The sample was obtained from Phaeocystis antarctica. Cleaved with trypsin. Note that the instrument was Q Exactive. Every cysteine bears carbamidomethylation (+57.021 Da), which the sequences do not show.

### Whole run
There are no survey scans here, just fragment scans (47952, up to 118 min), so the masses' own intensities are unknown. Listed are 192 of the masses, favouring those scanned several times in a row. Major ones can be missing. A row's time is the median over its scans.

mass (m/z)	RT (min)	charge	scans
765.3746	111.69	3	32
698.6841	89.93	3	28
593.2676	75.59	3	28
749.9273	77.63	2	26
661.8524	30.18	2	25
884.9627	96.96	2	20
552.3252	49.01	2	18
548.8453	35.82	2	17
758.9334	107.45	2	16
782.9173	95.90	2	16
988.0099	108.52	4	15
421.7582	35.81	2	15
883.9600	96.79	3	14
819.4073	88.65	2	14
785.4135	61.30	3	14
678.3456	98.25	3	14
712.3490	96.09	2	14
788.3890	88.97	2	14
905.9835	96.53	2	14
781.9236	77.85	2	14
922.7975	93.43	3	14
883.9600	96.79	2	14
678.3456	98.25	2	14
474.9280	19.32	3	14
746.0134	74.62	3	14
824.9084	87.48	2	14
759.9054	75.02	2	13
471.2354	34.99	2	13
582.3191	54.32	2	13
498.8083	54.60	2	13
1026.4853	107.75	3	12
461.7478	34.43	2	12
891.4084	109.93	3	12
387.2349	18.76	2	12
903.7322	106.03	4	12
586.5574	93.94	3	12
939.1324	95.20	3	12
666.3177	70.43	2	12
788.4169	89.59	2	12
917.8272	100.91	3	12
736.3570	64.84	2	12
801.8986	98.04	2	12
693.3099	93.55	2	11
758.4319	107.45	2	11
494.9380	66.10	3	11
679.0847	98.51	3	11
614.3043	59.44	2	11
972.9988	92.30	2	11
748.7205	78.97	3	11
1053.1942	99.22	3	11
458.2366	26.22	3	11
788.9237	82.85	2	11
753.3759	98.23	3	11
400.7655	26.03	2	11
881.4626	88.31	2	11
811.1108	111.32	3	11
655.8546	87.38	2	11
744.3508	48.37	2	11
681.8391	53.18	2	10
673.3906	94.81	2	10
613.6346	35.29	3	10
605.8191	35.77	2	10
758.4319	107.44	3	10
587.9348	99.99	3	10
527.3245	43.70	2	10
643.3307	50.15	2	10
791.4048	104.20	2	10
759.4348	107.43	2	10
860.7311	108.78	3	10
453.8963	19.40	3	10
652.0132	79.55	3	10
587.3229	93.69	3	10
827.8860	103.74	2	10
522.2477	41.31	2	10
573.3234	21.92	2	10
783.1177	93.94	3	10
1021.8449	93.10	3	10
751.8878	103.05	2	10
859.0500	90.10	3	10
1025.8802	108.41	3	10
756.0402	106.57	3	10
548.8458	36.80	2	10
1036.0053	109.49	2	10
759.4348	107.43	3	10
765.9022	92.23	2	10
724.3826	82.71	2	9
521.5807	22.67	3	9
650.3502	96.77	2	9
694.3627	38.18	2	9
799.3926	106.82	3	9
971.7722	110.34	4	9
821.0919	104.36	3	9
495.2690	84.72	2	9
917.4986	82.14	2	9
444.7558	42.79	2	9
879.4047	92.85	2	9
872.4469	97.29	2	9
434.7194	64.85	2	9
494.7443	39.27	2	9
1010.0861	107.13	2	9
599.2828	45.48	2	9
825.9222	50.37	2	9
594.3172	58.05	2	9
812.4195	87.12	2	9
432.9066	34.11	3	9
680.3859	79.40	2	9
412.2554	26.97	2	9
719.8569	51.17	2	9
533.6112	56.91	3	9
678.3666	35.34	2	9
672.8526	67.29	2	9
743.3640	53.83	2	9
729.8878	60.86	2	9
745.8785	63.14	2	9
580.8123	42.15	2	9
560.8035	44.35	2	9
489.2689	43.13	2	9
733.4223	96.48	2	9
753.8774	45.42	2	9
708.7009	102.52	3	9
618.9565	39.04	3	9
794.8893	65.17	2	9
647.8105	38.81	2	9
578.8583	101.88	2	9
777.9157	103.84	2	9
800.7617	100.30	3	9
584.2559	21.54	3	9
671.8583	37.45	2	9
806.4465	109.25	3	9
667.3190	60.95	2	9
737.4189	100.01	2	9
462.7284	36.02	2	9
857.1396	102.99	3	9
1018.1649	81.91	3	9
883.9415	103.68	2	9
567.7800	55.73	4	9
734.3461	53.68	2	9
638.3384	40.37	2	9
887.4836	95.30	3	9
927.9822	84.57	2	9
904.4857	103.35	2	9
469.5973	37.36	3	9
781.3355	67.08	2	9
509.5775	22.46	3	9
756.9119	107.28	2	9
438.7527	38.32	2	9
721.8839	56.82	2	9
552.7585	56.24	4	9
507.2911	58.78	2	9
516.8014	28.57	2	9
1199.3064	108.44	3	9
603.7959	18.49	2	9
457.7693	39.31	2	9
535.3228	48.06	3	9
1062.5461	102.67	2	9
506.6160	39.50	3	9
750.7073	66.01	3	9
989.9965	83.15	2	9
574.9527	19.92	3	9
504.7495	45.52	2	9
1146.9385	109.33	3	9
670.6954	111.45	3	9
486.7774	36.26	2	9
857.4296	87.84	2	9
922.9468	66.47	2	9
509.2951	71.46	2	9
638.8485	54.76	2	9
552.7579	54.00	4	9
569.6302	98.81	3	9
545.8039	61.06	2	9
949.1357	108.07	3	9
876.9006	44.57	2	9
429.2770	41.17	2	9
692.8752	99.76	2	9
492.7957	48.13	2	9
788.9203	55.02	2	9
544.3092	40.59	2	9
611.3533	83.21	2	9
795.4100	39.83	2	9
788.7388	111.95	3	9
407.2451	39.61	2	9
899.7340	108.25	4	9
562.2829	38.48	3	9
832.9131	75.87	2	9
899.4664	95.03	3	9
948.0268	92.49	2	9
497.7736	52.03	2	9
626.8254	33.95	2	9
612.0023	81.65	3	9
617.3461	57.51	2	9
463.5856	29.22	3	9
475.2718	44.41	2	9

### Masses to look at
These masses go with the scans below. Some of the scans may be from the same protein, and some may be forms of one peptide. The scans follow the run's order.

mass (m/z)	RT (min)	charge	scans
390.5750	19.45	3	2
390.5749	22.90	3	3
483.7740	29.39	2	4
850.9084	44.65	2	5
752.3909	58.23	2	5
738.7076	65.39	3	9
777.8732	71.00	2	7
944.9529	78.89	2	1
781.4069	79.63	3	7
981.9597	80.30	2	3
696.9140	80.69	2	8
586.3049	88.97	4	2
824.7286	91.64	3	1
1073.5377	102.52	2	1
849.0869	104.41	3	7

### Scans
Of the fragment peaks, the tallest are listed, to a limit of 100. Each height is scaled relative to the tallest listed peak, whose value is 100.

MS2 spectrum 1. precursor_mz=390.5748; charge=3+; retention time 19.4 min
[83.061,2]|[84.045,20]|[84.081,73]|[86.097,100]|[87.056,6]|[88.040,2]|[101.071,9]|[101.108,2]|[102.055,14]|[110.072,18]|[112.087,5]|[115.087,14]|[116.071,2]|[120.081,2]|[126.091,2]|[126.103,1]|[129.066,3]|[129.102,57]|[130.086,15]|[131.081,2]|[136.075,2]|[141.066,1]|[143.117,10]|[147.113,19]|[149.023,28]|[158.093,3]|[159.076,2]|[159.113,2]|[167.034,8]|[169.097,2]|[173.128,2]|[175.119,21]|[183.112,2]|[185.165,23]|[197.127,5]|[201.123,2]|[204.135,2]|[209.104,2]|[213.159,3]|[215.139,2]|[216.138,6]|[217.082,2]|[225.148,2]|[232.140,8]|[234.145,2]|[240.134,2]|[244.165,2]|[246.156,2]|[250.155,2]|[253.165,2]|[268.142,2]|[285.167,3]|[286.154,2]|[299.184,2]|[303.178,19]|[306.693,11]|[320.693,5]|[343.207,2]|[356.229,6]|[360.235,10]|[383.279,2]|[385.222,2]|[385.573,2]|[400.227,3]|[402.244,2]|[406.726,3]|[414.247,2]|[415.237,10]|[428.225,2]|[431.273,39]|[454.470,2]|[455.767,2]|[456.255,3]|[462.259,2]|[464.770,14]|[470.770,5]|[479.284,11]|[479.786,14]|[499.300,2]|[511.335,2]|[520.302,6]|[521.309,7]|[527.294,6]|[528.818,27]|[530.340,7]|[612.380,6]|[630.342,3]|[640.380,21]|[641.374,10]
Putative IDs:
#1 LVR(+14.02)QEVAGRK (confidence 90%)
Source protein: Multifunctional fusion protein (rbcS, G9FID9)
Peaks accounted for:
84.045 immonium E-H2O
84.081 immonium K-NH3
86.097 immonium L/I
101.071 immonium Q
101.108 immonium K
102.055 immonium E
112.087 immonium R-NH3
129.102 y1-H2O
130.086 y1-NH3
147.113 y1
185.165 a2
213.159 b2
216.138 y4++
285.167 int. AGR
320.693 b5++
343.207 y3-NH3
360.235 y3
383.279 b3
385.222 y7-H2O++
414.247 y4-NH3
428.225 int. R(+14.02)QE
431.273 y4
470.770 y8-NH3++
479.284 y8++
479.786 y8++ iso1
511.335 b4
520.302 y9-NH3++
527.294 int. VR(+14.02)QE
528.818 y9++
530.340 y5
612.380 a5
640.380 b5
641.374 y6-H2O

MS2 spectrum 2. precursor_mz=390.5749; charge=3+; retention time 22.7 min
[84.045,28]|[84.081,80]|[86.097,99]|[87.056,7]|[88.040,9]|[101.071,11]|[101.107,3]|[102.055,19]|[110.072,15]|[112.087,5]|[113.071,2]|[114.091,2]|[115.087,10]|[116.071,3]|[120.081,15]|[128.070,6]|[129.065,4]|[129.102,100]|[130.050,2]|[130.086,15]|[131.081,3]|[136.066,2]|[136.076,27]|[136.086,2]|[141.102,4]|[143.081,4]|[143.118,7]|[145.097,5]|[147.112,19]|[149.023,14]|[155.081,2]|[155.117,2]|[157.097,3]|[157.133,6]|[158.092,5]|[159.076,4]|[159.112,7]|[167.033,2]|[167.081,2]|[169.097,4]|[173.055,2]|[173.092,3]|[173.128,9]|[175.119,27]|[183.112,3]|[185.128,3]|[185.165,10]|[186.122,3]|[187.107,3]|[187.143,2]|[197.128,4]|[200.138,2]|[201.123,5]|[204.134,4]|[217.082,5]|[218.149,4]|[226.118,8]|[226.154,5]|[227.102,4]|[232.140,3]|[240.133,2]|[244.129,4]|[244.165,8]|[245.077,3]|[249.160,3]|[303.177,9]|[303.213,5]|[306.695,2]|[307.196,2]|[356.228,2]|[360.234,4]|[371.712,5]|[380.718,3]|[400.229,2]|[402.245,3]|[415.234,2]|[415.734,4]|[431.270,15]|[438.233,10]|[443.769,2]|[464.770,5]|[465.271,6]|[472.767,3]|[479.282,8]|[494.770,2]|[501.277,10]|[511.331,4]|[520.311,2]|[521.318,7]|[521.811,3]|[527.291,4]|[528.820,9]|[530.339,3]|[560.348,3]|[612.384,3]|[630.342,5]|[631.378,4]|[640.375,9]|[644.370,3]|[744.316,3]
The same precursor as scan 1, but 3 min later. The peaks in common include scan 1's b4, b5, y1, y3, y4, y5, y8++ and y9++.
Putative IDs:
#1 LVR(+14.02)QEVAGRK (confidence 60%)
#2 LVRQE(+14.02)VAGRK (confidence 10%)
The doubt is over which residue is modified.
Source protein: Multifunctional fusion protein (rbcS, G9FID9), if the peptide is right
Peaks accounted for under the best match:
84.045 immonium E-H2O
84.081 immonium K-NH3
86.097 immonium L/I
101.071 immonium Q
101.107 immonium K
102.055 immonium E
112.087 immonium R-NH3
129.102 y1-H2O
130.086 y1-NH3
147.112 y1
185.165 a2
303.213 y2
360.234 y3
431.270 y4
479.282 y8++
511.331 b4
527.291 int. VR(+14.02)QE
528.820 y9++
530.339 y5
612.384 a5
640.375 b5

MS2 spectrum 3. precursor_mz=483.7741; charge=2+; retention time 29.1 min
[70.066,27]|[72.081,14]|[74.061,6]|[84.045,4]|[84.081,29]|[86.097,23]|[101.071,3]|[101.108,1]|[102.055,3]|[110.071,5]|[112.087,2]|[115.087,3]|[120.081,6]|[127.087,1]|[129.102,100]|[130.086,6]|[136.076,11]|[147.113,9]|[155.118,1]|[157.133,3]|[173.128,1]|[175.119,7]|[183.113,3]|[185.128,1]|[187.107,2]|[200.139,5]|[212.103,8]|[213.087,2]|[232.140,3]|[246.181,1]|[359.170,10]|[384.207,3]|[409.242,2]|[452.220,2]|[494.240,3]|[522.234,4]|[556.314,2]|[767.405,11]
Putative IDs:
#1 AKPNFYVK (confidence 85%)
Source protein: Multifunctional fusion protein (rbcS, G9FID9)
Peaks accounted for:
70.066 immonium P
72.081 immonium V
84.081 immonium K-NH3
101.108 immonium K
120.081 immonium F
129.102 y1-H2O
130.086 y1-NH3
136.076 immonium Y
147.113 y1
183.113 b2-NH3
200.139 b2
246.181 y2
359.170 int. PNF
384.207 y6++
409.242 y3
522.234 int. PNFY
556.314 y4
767.405 y6

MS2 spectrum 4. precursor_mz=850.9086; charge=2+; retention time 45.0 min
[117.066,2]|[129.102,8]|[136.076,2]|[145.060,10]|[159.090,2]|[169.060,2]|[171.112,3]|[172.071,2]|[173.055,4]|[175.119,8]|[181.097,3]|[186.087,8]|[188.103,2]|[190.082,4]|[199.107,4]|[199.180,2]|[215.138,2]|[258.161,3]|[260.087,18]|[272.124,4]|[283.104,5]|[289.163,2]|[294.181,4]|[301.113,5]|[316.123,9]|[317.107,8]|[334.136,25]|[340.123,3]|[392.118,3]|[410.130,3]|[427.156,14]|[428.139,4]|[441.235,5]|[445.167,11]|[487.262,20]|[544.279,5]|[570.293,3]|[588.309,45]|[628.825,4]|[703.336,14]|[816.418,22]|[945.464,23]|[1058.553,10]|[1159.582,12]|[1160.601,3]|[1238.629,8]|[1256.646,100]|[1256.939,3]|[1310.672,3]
Putative IDs:
#1 SGDGQPTLEIDTPTGGR (confidence 99%)
Source protein: Uncharacterized protein (PANT1444_LOCUS8448, A0A7S0EI28)
Peaks accounted for:
117.066 a2
145.060 b2
171.112 int. PT-CO
173.055 int. GD
175.119 y1
181.097 int. PT-H2O
186.087 int. GQ
199.107 int. PT
215.138 int. TL
260.087 b3
289.163 y3
301.113 int. DGQ
317.107 b4
427.156 b5-H2O
428.139 b5-NH3
441.235 int. PTLE
445.167 b5
487.262 y5
570.293 y6-H2O
588.309 y6
628.825 y12++
703.336 y7
816.418 y8
945.464 y9
1058.553 y10
1159.582 y11
1238.629 y12-H2O
1256.646 y12

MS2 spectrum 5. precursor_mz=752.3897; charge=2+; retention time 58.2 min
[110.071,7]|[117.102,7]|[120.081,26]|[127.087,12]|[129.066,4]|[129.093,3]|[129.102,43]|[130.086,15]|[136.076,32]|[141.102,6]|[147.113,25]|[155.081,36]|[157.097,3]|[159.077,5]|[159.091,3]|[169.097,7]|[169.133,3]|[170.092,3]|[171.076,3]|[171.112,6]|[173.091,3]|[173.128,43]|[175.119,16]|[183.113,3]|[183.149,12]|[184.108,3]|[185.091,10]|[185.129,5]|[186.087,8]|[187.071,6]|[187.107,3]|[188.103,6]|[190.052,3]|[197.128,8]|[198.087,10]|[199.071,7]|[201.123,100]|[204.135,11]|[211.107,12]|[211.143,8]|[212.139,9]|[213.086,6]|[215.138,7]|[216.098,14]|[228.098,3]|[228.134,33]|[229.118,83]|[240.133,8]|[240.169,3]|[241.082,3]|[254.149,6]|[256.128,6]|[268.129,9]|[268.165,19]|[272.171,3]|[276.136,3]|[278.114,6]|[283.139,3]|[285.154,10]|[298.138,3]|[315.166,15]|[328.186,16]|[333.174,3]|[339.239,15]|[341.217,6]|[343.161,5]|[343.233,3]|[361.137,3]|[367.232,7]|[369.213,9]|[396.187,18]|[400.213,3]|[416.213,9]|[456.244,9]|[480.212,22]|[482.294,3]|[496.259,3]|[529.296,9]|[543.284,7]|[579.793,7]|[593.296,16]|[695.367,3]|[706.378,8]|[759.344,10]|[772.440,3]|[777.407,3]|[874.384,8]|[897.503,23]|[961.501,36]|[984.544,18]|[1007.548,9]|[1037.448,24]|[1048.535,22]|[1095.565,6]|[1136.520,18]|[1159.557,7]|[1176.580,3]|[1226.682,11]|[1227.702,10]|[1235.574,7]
Putative IDs:
#1 DIVQSPSAIIM(+15.99)EGK (confidence 99%)
Source protein: Uncharacterized protein (PANT1444_LOCUS5053, A0A7S0E908)
Peaks accounted for:
129.102 y1-H2O
130.086 y1-NH3
147.113 y1
187.107 y2-NH3
201.123 a2
204.135 y2
211.107 b2-H2O
229.118 b2
256.128 int. PSA
315.166 y3-H2O
328.186 b3
333.174 y3
341.217 int. IVQ
343.161 int. SPSA
369.213 int. PSAI
416.213 y4-CH4SO
456.244 b4
480.212 y4
482.294 int. PSAII
529.296 y5-CH4SO
579.793 y11-H2O++
593.296 y5
706.378 y6
777.407 y7
897.503 y9-CH4SO
961.501 y9
1007.548 b10-NH3
1048.535 y10
1159.557 y11-NH3
1176.580 y11

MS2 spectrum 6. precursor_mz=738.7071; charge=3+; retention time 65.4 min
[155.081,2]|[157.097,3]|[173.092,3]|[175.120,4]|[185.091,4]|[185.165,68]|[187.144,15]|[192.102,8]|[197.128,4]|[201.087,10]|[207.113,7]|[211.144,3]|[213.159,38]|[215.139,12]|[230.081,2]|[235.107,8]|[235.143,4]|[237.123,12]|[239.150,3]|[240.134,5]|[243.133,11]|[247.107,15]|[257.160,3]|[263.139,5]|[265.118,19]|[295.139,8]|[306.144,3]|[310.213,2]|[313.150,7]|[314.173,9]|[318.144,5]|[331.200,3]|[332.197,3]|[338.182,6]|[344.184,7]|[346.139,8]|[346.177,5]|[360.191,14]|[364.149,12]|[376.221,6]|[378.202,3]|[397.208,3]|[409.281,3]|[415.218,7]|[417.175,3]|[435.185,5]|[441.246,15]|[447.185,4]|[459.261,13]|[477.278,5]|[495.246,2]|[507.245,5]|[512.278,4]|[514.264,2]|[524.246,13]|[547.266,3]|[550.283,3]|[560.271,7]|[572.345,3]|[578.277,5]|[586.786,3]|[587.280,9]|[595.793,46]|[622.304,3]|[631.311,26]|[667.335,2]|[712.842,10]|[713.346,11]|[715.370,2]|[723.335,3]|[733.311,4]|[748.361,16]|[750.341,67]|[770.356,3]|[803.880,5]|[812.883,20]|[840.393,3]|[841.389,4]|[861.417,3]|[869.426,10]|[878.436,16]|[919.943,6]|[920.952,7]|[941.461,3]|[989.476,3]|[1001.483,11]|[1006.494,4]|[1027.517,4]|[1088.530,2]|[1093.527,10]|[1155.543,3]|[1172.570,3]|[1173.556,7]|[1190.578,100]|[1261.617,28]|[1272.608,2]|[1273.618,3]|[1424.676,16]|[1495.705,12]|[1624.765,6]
Putative IDs:
#1 LVYTIEAYAPSQKPEGERY (confidence 99%)
Source protein: Multifunctional fusion protein (rbcS, G9FID9)
Peaks accounted for:
157.097 int. PS-CO
173.092 int. EA-CO
185.091 int. PS
185.165 a2
187.144 int. TI-CO
197.128 int. TI-H2O
201.087 int. EA
207.113 int. AY-CO
213.159 b2
215.139 int. TI
235.107 int. AY
235.143 int. VY-CO
237.123 int. YT-CO
243.133 int. IE
247.107 int. YT-H2O
257.160 int. QK
263.139 int. VY
265.118 int. YT
295.139 int. PSQ-H2O
306.144 int. AYA
313.150 int. PSQ
314.173 int. IEA
318.144 y5-H2O++
338.182 y2
344.184 int. TIE
346.139 int. EAY-H2O
360.191 int. YTI-H2O
364.149 int. EAY
376.221 b3
378.202 int. YTI
415.218 int. TIEA
435.185 int. EAYA
441.246 int. PSQK
459.261 b4-H2O
507.245 int. YTIE
524.246 y4
547.266 y9++
572.345 b5-H2O
586.786 y10-H2O++
587.280 y10-NH3++
595.793 y10++
622.304 y11-H2O++
631.311 y11++
712.842 y12++
713.346 y12++ iso1
733.311 y6-NH3
748.361 y13++
750.341 y6
803.880 y14-H2O++
812.883 y14++
861.417 y7-NH3
869.426 y15++
878.436 y7
919.943 y16++
989.476 y8-NH3
1001.483 y17++
1006.494 y8
1093.527 y9
1172.570 y10-H2O
1173.556 y10-NH3
1190.578 y10
1261.617 y11
1424.676 y12
1495.705 y13
1624.765 y14

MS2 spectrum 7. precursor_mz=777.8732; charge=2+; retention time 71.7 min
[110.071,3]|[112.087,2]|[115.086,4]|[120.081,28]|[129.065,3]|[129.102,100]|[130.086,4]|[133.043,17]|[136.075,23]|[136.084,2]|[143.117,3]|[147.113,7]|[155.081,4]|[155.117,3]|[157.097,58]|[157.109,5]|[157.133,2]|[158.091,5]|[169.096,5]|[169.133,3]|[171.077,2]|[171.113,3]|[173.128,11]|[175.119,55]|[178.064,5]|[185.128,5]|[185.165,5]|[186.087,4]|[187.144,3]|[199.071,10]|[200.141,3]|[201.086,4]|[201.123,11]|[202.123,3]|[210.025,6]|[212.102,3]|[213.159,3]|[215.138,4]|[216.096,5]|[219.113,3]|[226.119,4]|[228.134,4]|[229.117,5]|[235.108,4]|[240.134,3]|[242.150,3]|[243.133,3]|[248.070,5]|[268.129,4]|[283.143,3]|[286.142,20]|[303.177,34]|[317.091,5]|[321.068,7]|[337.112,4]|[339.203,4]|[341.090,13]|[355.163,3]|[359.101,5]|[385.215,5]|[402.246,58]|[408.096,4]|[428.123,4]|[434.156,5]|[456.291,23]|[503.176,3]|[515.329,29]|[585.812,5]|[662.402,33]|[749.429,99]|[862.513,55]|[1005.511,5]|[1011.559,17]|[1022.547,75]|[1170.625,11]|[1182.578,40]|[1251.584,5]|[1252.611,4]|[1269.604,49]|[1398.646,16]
Putative IDs:
#1 GVESCCLSFIVQR (confidence 99%)
Source protein: Multifunctional fusion protein (rbcS, G9FID9)
Peaks accounted for:
112.087 immonium R-NH3
120.081 immonium F
129.102 a2
133.043 immonium C(cam)
157.097 b2
157.109 y1-H2O
158.091 y1-NH3
173.128 int. LS-CO
175.119 y1
185.165 int. IV-CO
200.141 int. VQ-CO
201.123 int. LS
213.159 int. IV
228.134 int. VQ
229.117 int. VE
235.108 int. SF
248.070 int. SC
268.129 b3-H2O
286.142 b3
303.177 y2
321.068 int. CC
355.163 b4-H2O
385.215 y3-NH3
402.246 y3
515.329 y4
662.402 y5
749.429 y6
862.513 y7
1005.511 y8-NH3
1022.547 y8
1182.578 y9
1251.584 y10-H2O
1269.604 y10
1398.646 y11

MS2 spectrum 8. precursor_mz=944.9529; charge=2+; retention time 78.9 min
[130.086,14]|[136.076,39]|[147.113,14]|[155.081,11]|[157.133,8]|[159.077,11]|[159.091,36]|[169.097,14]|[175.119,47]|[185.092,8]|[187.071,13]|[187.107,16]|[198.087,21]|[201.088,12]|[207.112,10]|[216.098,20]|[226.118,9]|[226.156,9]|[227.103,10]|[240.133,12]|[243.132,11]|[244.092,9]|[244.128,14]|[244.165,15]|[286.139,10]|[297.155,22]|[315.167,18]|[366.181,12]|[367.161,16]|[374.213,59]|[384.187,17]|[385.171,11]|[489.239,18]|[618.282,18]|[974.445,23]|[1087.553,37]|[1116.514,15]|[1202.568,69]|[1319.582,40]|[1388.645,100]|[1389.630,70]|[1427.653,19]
Putative IDs:
#1 QSVSVWDLEQVEDQAR (confidence 99%)
Source protein: Uncharacterized protein (PANT1444_LOCUS5053, A0A7S0E908)
Peaks accounted for:
159.091 immonium W
169.097 int. SV-H2O
175.119 y1
187.107 int. SV
198.087 b2-H2O
216.098 b2
243.132 int. LE
244.092 int. DQ
297.155 b3-H2O
315.167 b3
374.213 y3
384.187 b4-H2O
385.171 b4-NH3
489.239 y4
618.282 y5
974.445 y8
1087.553 y9
1202.568 y10
1388.645 y11

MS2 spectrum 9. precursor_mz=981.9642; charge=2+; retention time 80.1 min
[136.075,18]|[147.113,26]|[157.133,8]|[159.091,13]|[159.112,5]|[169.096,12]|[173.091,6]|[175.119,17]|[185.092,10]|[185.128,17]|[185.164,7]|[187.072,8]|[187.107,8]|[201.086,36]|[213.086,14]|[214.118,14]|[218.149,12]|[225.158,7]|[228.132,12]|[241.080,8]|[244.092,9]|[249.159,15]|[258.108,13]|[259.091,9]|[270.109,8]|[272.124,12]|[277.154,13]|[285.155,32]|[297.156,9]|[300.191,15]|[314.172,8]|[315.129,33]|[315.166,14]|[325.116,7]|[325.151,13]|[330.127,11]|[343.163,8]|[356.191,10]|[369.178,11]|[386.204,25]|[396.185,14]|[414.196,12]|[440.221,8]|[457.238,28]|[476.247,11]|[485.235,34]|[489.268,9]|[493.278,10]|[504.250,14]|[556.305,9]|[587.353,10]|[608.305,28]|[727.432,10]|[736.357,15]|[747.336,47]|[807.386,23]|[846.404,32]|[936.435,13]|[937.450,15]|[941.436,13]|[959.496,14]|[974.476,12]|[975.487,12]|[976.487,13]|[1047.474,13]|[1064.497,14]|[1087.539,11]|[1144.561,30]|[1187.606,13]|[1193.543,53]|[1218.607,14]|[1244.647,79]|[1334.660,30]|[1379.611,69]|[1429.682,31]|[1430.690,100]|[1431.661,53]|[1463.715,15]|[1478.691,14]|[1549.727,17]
Putative IDs:
#1 AEGGVAVWEQEAQDQFAK (confidence 99%)
Source protein: Uncharacterized protein (PANT1444_LOCUS5053, A0A7S0E908)
Peaks accounted for:
147.113 y1
159.091 immonium W
173.091 a2
201.086 b2
214.118 int. GGV
218.149 y2
228.132 int. GVA
244.092 int. EGG
258.108 b3
285.155 int. GGVA
315.129 b4
343.163 int. EGGV
386.204 a5
396.185 b5-H2O
414.196 b5
457.238 a6
476.247 y4-NH3
485.235 b6
493.278 y4
608.305 y5
736.357 y6
936.435 y8
937.450 y17-H2O++
1047.474 y9-NH3
1064.497 y9
1193.543 y10
1379.611 y11
1478.691 y12
1549.727 y13

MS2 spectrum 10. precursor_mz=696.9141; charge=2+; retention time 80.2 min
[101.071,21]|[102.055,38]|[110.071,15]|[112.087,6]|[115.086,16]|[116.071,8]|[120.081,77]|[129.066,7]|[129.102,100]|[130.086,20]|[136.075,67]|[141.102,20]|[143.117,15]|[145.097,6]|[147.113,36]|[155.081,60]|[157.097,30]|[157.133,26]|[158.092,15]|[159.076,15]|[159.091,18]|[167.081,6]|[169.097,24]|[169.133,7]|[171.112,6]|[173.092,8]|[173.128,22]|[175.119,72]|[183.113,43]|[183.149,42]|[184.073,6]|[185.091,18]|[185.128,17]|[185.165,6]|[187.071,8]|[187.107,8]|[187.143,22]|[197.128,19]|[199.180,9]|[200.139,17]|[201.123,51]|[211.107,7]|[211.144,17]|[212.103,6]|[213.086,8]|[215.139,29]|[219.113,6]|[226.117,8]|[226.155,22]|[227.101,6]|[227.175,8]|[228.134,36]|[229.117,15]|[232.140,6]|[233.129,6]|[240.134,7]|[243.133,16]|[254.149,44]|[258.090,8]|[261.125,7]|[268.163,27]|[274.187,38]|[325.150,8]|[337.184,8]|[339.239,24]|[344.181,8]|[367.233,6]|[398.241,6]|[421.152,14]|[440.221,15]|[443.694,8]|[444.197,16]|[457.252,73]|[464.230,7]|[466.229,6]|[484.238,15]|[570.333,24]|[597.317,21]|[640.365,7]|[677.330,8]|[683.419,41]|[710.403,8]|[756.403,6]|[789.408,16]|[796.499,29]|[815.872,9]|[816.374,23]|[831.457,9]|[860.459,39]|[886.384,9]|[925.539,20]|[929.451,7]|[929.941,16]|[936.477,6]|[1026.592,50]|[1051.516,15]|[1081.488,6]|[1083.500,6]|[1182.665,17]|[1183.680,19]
Putative IDs:
#1 LPGVTEILIPGQR (confidence 99%)
Source protein: Uncharacterized protein (PANT1444_LOCUS8448, A0A7S0EI28)
Peaks accounted for:
101.071 immonium Q
102.055 immonium E
112.087 immonium R-NH3
158.092 y1-NH3
175.119 y1
183.149 a2
211.144 b2
254.149 int. PGV
268.163 b3
339.239 a4
344.181 int. TEI
367.233 b4
440.221 y4-NH3
457.252 y4
484.238 int. PGVTE
570.333 y5
597.317 b6
640.365 y12++
683.419 y6
710.403 b7
796.499 y7
925.539 y8
1026.592 y9
1182.665 y11

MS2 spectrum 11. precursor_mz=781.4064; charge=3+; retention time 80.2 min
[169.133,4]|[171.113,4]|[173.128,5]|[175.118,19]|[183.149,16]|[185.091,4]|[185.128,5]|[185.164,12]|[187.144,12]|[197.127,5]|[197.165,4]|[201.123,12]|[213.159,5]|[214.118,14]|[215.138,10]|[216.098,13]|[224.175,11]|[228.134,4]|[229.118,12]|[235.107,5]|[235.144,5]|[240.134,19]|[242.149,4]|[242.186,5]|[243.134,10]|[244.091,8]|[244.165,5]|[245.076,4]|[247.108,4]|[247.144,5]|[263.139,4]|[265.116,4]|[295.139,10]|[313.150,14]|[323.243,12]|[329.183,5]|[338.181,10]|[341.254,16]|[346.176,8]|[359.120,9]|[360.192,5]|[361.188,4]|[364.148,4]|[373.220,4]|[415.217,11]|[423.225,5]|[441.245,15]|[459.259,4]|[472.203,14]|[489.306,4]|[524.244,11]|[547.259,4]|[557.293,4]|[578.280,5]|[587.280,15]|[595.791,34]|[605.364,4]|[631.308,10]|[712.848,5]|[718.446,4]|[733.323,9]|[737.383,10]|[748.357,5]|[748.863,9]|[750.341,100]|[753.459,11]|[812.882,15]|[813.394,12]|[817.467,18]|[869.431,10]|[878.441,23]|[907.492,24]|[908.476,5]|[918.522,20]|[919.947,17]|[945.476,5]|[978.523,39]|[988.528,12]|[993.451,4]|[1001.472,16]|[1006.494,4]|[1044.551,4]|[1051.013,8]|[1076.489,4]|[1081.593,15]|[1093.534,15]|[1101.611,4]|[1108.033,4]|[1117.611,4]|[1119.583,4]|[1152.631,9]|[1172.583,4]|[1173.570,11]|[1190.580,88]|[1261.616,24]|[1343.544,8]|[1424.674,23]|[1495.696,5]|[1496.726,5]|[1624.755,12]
Compared with scan 6, this peptide measures about 128.10 Da heavier. Recurring here: that scan's y12++, y13, y13++, y14, y14++, y15++, y16++ and y17++. Shifted by that mass: scan 6's b2 to 341.254 (b3 here).
Putative IDs:
#1 KLVYTIEAYAPSQKPEGERY (confidence 99%)
Source protein: Multifunctional fusion protein (rbcS, G9FID9)
Peaks accounted for:
185.091 int. PS
185.164 int. LV-CO
187.144 int. TI-CO
197.127 int. TI-H2O
213.159 int. LV
215.138 int. TI
216.098 int. SQ
224.175 b2-H2O
235.107 int. AY
235.144 int. VY-CO
242.186 b2
243.134 int. IE
247.108 int. YT-H2O
263.139 int. VY
265.116 int. YT
295.139 int. PSQ-H2O
313.150 int. PSQ
323.243 b3-H2O
338.181 y2
341.254 b3
364.148 int. EAY
415.217 int. TIEA
441.245 int. PSQK
524.244 y4
547.259 y9++
587.280 y10-NH3++
595.791 y10++
605.364 b5
631.308 y11++
712.848 y12++
718.446 b6
733.323 y6-NH3
748.357 y13++
748.863 y13++ iso1
750.341 y6
812.882 y14++
869.431 y15++
878.441 y7
918.522 b8
919.947 y16++
1001.472 y17++
1006.494 y8
1051.013 y18++
1076.489 y9-NH3
1081.593 b9
1093.534 y9
1152.631 b10
1172.583 y10-H2O
1190.580 y10
1261.616 y11
1424.674 y12
1495.696 y13
1624.755 y14

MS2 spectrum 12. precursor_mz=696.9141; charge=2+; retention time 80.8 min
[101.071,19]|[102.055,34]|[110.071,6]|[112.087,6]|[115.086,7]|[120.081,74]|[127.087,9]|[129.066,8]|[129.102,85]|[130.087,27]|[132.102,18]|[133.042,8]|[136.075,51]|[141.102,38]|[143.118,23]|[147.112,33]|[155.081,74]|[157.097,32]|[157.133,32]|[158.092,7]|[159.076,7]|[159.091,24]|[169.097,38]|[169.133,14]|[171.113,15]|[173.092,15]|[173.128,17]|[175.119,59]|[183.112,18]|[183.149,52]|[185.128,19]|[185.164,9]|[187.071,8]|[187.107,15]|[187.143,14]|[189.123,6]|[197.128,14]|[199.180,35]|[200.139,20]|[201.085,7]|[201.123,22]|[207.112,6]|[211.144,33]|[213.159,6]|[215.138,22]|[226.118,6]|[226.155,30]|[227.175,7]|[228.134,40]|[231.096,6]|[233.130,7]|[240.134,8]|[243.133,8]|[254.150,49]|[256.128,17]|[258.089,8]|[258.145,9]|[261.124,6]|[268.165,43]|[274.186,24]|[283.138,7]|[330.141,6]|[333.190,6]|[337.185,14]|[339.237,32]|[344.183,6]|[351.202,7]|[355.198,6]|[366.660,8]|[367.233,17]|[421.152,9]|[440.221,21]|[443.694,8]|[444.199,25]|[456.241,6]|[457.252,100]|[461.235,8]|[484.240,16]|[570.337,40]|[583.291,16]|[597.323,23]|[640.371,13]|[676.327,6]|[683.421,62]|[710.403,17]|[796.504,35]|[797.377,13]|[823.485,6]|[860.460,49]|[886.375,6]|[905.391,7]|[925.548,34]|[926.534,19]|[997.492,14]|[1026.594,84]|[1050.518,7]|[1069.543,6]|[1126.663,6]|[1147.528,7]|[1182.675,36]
The same precursor as scan 10. Recurring here: scan 10's y4, y5, y6, y7, y8, y9, y11 and y12++.
Putative IDs:
#1 LPGVTEILIPGQR (confidence 99%)
Source protein: Uncharacterized protein (PANT1444_LOCUS8448, A0A7S0EI28)
Peaks accounted for:
101.071 immonium Q
102.055 immonium E
112.087 immonium R-NH3
158.092 y1-NH3
175.119 y1
183.149 a2
211.144 b2
240.134 int. GVT-H2O
254.150 int. PGV
258.145 int. GVT
268.165 b3
283.138 int. PGQ
339.237 a4
344.183 int. TEI
355.198 int. PGVT
367.233 b4
440.221 y4-NH3
457.252 y4
484.240 int. PGVTE
570.337 y5
597.323 b6
640.371 y12++
683.421 y6
710.403 b7
796.504 y7
823.485 b8
925.548 y8
1026.594 y9
1182.675 y11

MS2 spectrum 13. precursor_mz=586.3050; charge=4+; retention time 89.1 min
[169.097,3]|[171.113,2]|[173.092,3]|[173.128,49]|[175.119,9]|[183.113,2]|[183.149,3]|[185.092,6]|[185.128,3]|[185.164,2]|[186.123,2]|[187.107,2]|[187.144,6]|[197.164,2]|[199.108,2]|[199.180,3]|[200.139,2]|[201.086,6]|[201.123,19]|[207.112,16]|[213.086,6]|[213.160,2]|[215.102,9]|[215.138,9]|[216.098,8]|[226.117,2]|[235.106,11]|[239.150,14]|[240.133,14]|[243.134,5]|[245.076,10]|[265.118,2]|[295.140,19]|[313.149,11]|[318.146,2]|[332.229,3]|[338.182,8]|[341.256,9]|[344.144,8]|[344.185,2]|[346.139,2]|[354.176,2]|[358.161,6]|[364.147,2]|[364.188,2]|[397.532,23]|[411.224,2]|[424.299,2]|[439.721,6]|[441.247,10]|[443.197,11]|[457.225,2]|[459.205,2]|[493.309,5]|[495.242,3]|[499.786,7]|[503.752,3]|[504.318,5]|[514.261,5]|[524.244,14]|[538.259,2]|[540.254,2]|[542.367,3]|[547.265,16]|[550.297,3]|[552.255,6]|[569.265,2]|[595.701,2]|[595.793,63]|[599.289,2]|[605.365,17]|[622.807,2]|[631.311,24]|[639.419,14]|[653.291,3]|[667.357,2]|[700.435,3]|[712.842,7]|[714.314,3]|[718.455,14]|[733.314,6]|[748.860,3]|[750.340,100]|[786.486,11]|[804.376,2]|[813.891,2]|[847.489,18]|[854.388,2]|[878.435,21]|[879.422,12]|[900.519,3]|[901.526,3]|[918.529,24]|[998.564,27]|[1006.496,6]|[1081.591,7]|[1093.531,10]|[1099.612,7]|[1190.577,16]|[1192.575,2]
The same neutral mass as scan 11, in a different charge state, but 9 min later. The peaks in common include scan 11's y7, y8, y9, y9++, y10, y10++, y11++ and y12++.
Putative IDs:
#1 KLVYTIEAYAPSQKPEGERY (confidence 99%)
Source protein: Multifunctional fusion protein (rbcS, G9FID9)
Peaks accounted for:
169.097 int. AP
173.092 int. EA-CO
185.092 int. PS
185.164 int. LV-CO
187.144 int. TI-CO
201.086 int. EA
207.112 int. AY-CO
213.160 int. LV
215.138 int. TI
216.098 int. SQ
235.106 int. AY
243.134 int. IE
265.118 int. YT
295.140 int. PSQ-H2O
313.149 int. PSQ
318.146 y5-H2O++
338.182 y2
341.256 b3
346.139 int. EAY-H2O
364.147 int. EAY
364.188 int. VYT
397.532 y10+++
439.721 y7++
441.247 int. PSQK
495.242 y8-NH3++
503.752 y8++
504.318 b4
524.244 y4
538.259 y9-H2O++
547.265 y9++
569.265 int. PEGER
595.793 y10++
605.365 b5
631.311 y11++
653.291 y5
700.435 b6-H2O
712.842 y12++
718.455 b6
733.314 y6-NH3
750.340 y6
804.376 y14-NH3++
847.489 b7
878.435 y7
900.519 b8-H2O
901.526 b8-H2O iso1
918.529 b8
1006.496 y8
1081.591 b9
1093.531 y9
1190.577 y10

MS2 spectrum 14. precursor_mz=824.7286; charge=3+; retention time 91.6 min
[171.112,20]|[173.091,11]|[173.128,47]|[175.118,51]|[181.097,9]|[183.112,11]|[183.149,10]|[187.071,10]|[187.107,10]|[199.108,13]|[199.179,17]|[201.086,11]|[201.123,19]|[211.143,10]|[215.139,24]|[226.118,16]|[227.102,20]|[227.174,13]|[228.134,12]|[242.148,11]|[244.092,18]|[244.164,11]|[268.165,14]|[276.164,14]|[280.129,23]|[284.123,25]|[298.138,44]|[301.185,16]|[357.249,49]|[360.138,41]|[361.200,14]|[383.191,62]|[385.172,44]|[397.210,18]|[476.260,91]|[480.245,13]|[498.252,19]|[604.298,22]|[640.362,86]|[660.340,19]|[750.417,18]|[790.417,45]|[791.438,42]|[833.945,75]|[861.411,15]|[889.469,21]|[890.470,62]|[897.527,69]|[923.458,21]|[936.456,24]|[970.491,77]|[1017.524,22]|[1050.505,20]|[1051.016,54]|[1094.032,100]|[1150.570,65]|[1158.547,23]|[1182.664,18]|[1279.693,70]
Putative IDs:
#1 GVESCCLSFIVQRPAYEPGFR (confidence 99%)
Source protein: Multifunctional fusion protein (rbcS, G9FID9)
Peaks accounted for:
175.118 y1
284.123 int. EPG
361.200 y3-H2O
476.260 y4
660.340 y11++
790.417 y13++
833.945 y14++
890.470 y15++
936.456 y8
970.491 y16++
1050.505 y17++
1094.032 y18++
1158.547 y19++

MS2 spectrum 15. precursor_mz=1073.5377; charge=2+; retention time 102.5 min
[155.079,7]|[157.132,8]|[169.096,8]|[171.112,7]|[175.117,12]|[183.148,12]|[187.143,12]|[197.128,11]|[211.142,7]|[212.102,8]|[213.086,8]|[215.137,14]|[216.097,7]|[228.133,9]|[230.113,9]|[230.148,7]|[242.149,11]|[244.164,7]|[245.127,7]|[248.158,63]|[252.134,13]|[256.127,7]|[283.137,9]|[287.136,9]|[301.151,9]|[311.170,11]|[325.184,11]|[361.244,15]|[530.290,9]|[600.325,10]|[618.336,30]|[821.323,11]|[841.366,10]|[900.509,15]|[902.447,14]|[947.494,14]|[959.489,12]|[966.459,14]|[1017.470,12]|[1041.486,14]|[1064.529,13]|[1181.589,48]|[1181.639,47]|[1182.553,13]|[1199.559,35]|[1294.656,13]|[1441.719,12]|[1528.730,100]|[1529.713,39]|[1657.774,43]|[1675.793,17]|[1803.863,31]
Putative IDs:
#1 LTQGAFSFLPDLTDEQITK with a sodium ion in place of a proton (+21.982 Da); the site is not settled (confidence 90%)
Source protein: Multifunctional fusion protein (rbcS, G9FID9)
Peaks accounted for:
183.148 int. LP-CO
187.143 a2
197.128 b2-H2O
211.142 int. LP
212.102 int. TQ-H2O
215.137 b2
230.113 int. TQ
230.148 y2-H2O
242.149 int. QI
248.158 y2
287.136 int. TQG
325.184 b3-H2O
361.244 y3
600.325 b6-H2O
618.336 b6
902.447 y16++
947.494 y8
966.459 y17++
1064.529 prec-H2O++
1181.589 y10
1182.553 b11-NH3
1199.559 b11
1294.656 y11
1441.719 y12
1528.730 b14
1657.774 b15
1675.793 y14
1803.863 y16

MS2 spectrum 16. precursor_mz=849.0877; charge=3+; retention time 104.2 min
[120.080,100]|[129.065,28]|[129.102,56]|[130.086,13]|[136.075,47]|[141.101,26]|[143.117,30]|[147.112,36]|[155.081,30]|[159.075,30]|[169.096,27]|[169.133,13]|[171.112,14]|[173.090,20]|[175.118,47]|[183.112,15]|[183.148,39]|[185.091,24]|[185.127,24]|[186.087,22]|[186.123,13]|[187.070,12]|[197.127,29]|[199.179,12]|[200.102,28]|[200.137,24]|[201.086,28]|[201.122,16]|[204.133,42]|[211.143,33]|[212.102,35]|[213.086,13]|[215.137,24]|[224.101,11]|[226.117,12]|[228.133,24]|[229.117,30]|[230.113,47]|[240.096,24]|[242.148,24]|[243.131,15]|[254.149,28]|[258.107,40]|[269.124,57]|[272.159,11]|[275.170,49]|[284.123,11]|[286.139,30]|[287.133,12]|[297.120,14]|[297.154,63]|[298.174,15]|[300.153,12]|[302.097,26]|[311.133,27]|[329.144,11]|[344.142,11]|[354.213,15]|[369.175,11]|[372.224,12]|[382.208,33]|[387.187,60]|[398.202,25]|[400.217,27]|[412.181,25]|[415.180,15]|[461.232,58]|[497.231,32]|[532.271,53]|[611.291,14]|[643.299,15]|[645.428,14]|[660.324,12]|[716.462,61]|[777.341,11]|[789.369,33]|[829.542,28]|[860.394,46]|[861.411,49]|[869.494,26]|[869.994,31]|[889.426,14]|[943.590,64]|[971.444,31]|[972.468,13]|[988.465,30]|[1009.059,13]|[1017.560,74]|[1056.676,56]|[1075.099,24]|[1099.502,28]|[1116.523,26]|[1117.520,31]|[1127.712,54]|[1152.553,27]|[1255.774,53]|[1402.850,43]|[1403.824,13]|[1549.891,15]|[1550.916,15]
Putative IDs:
#1 IDDALM(+15.99)TLLEANIQQAEQAGEAGK (confidence 99%)
Source protein: Uncharacterized protein (PANT1444_LOCUS5053, A0A7S0E908)
Peaks accounted for:
129.102 y1-H2O
130.086 y1-NH3
147.112 y1
186.123 y2-H2O
201.122 a2
204.133 y2
229.117 b2
240.096 int. AGE-H2O
258.107 int. AGE
275.170 y3
300.153 int. DAL
302.097 int. DDA
311.133 int. QAE-H2O
329.144 int. QAE
344.142 b3
387.187 y4-NH3
415.180 b4
461.232 y5
532.271 y6
643.299 y7-NH3
660.324 y7
789.369 y8
889.426 b8
971.444 y10-NH3
988.465 y10
1099.502 y11-NH3
1116.523 y11
1117.520 y11 iso1

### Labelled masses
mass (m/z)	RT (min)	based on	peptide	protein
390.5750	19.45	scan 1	LVR(+14.02)QEVAGRK	rbcS
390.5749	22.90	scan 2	LVR(+14.02)QEVAGRK (uncertain)	rbcS, if the peptide is right
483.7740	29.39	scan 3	AKPNFYVK	rbcS
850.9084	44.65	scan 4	SGDGQPTLEIDTPTGGR	Uncharacterized protein (A0A7S0EI28)
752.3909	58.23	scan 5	DIVQSPSAIIM(+15.99)EGK	Uncharacterized protein (A0A7S0E908)
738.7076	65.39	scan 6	LVYTIEAYAPSQKPEGERY	rbcS
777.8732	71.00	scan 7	GVESCCLSFIVQR	rbcS
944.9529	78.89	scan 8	QSVSVWDLEQVEDQAR	Uncharacterized protein (A0A7S0E908)
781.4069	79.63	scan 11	KLVYTIEAYAPSQKPEGERY	rbcS
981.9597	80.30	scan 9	AEGGVAVWEQEAQDQFAK	Uncharacterized protein (A0A7S0E908)
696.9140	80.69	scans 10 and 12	LPGVTEILIPGQR	Uncharacterized protein (A0A7S0EI28)
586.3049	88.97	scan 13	KLVYTIEAYAPSQKPEGERY	rbcS
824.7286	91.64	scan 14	GVESCCLSFIVQRPAYEPGFR	rbcS
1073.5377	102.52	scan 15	LTQGAFSFLPDLTDEQITK + a sodium ion in place of a proton (+21.982 Da) (site open)	rbcS
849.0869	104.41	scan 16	IDDALM(+15.99)TLLEANIQQAEQAGEAGK	Uncharacterized protein (A0A7S0E908)

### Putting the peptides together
- Scans 1, 3, 6, 7, 11, 13, 14 and 15: 7 peptides of Multifunctional fusion protein (rbcS, G9FID9). These scans cover residues 3-21, 74-81 and 90-139 of its 139 residues. Scan 2 may belong here too.
- Scans 4, 10 and 12: 2 peptides of Uncharacterized protein (PANT1444_LOCUS8448, A0A7S0EI28). These scans cover residues 101-117 and 330-342 of its 501 residues.
- Scans 5, 8, 9 and 16: 4 peptides of Uncharacterized protein (PANT1444_LOCUS5053, A0A7S0E908). These scans cover residues 153-166, 176-199 and 338-371 of its 389 residues.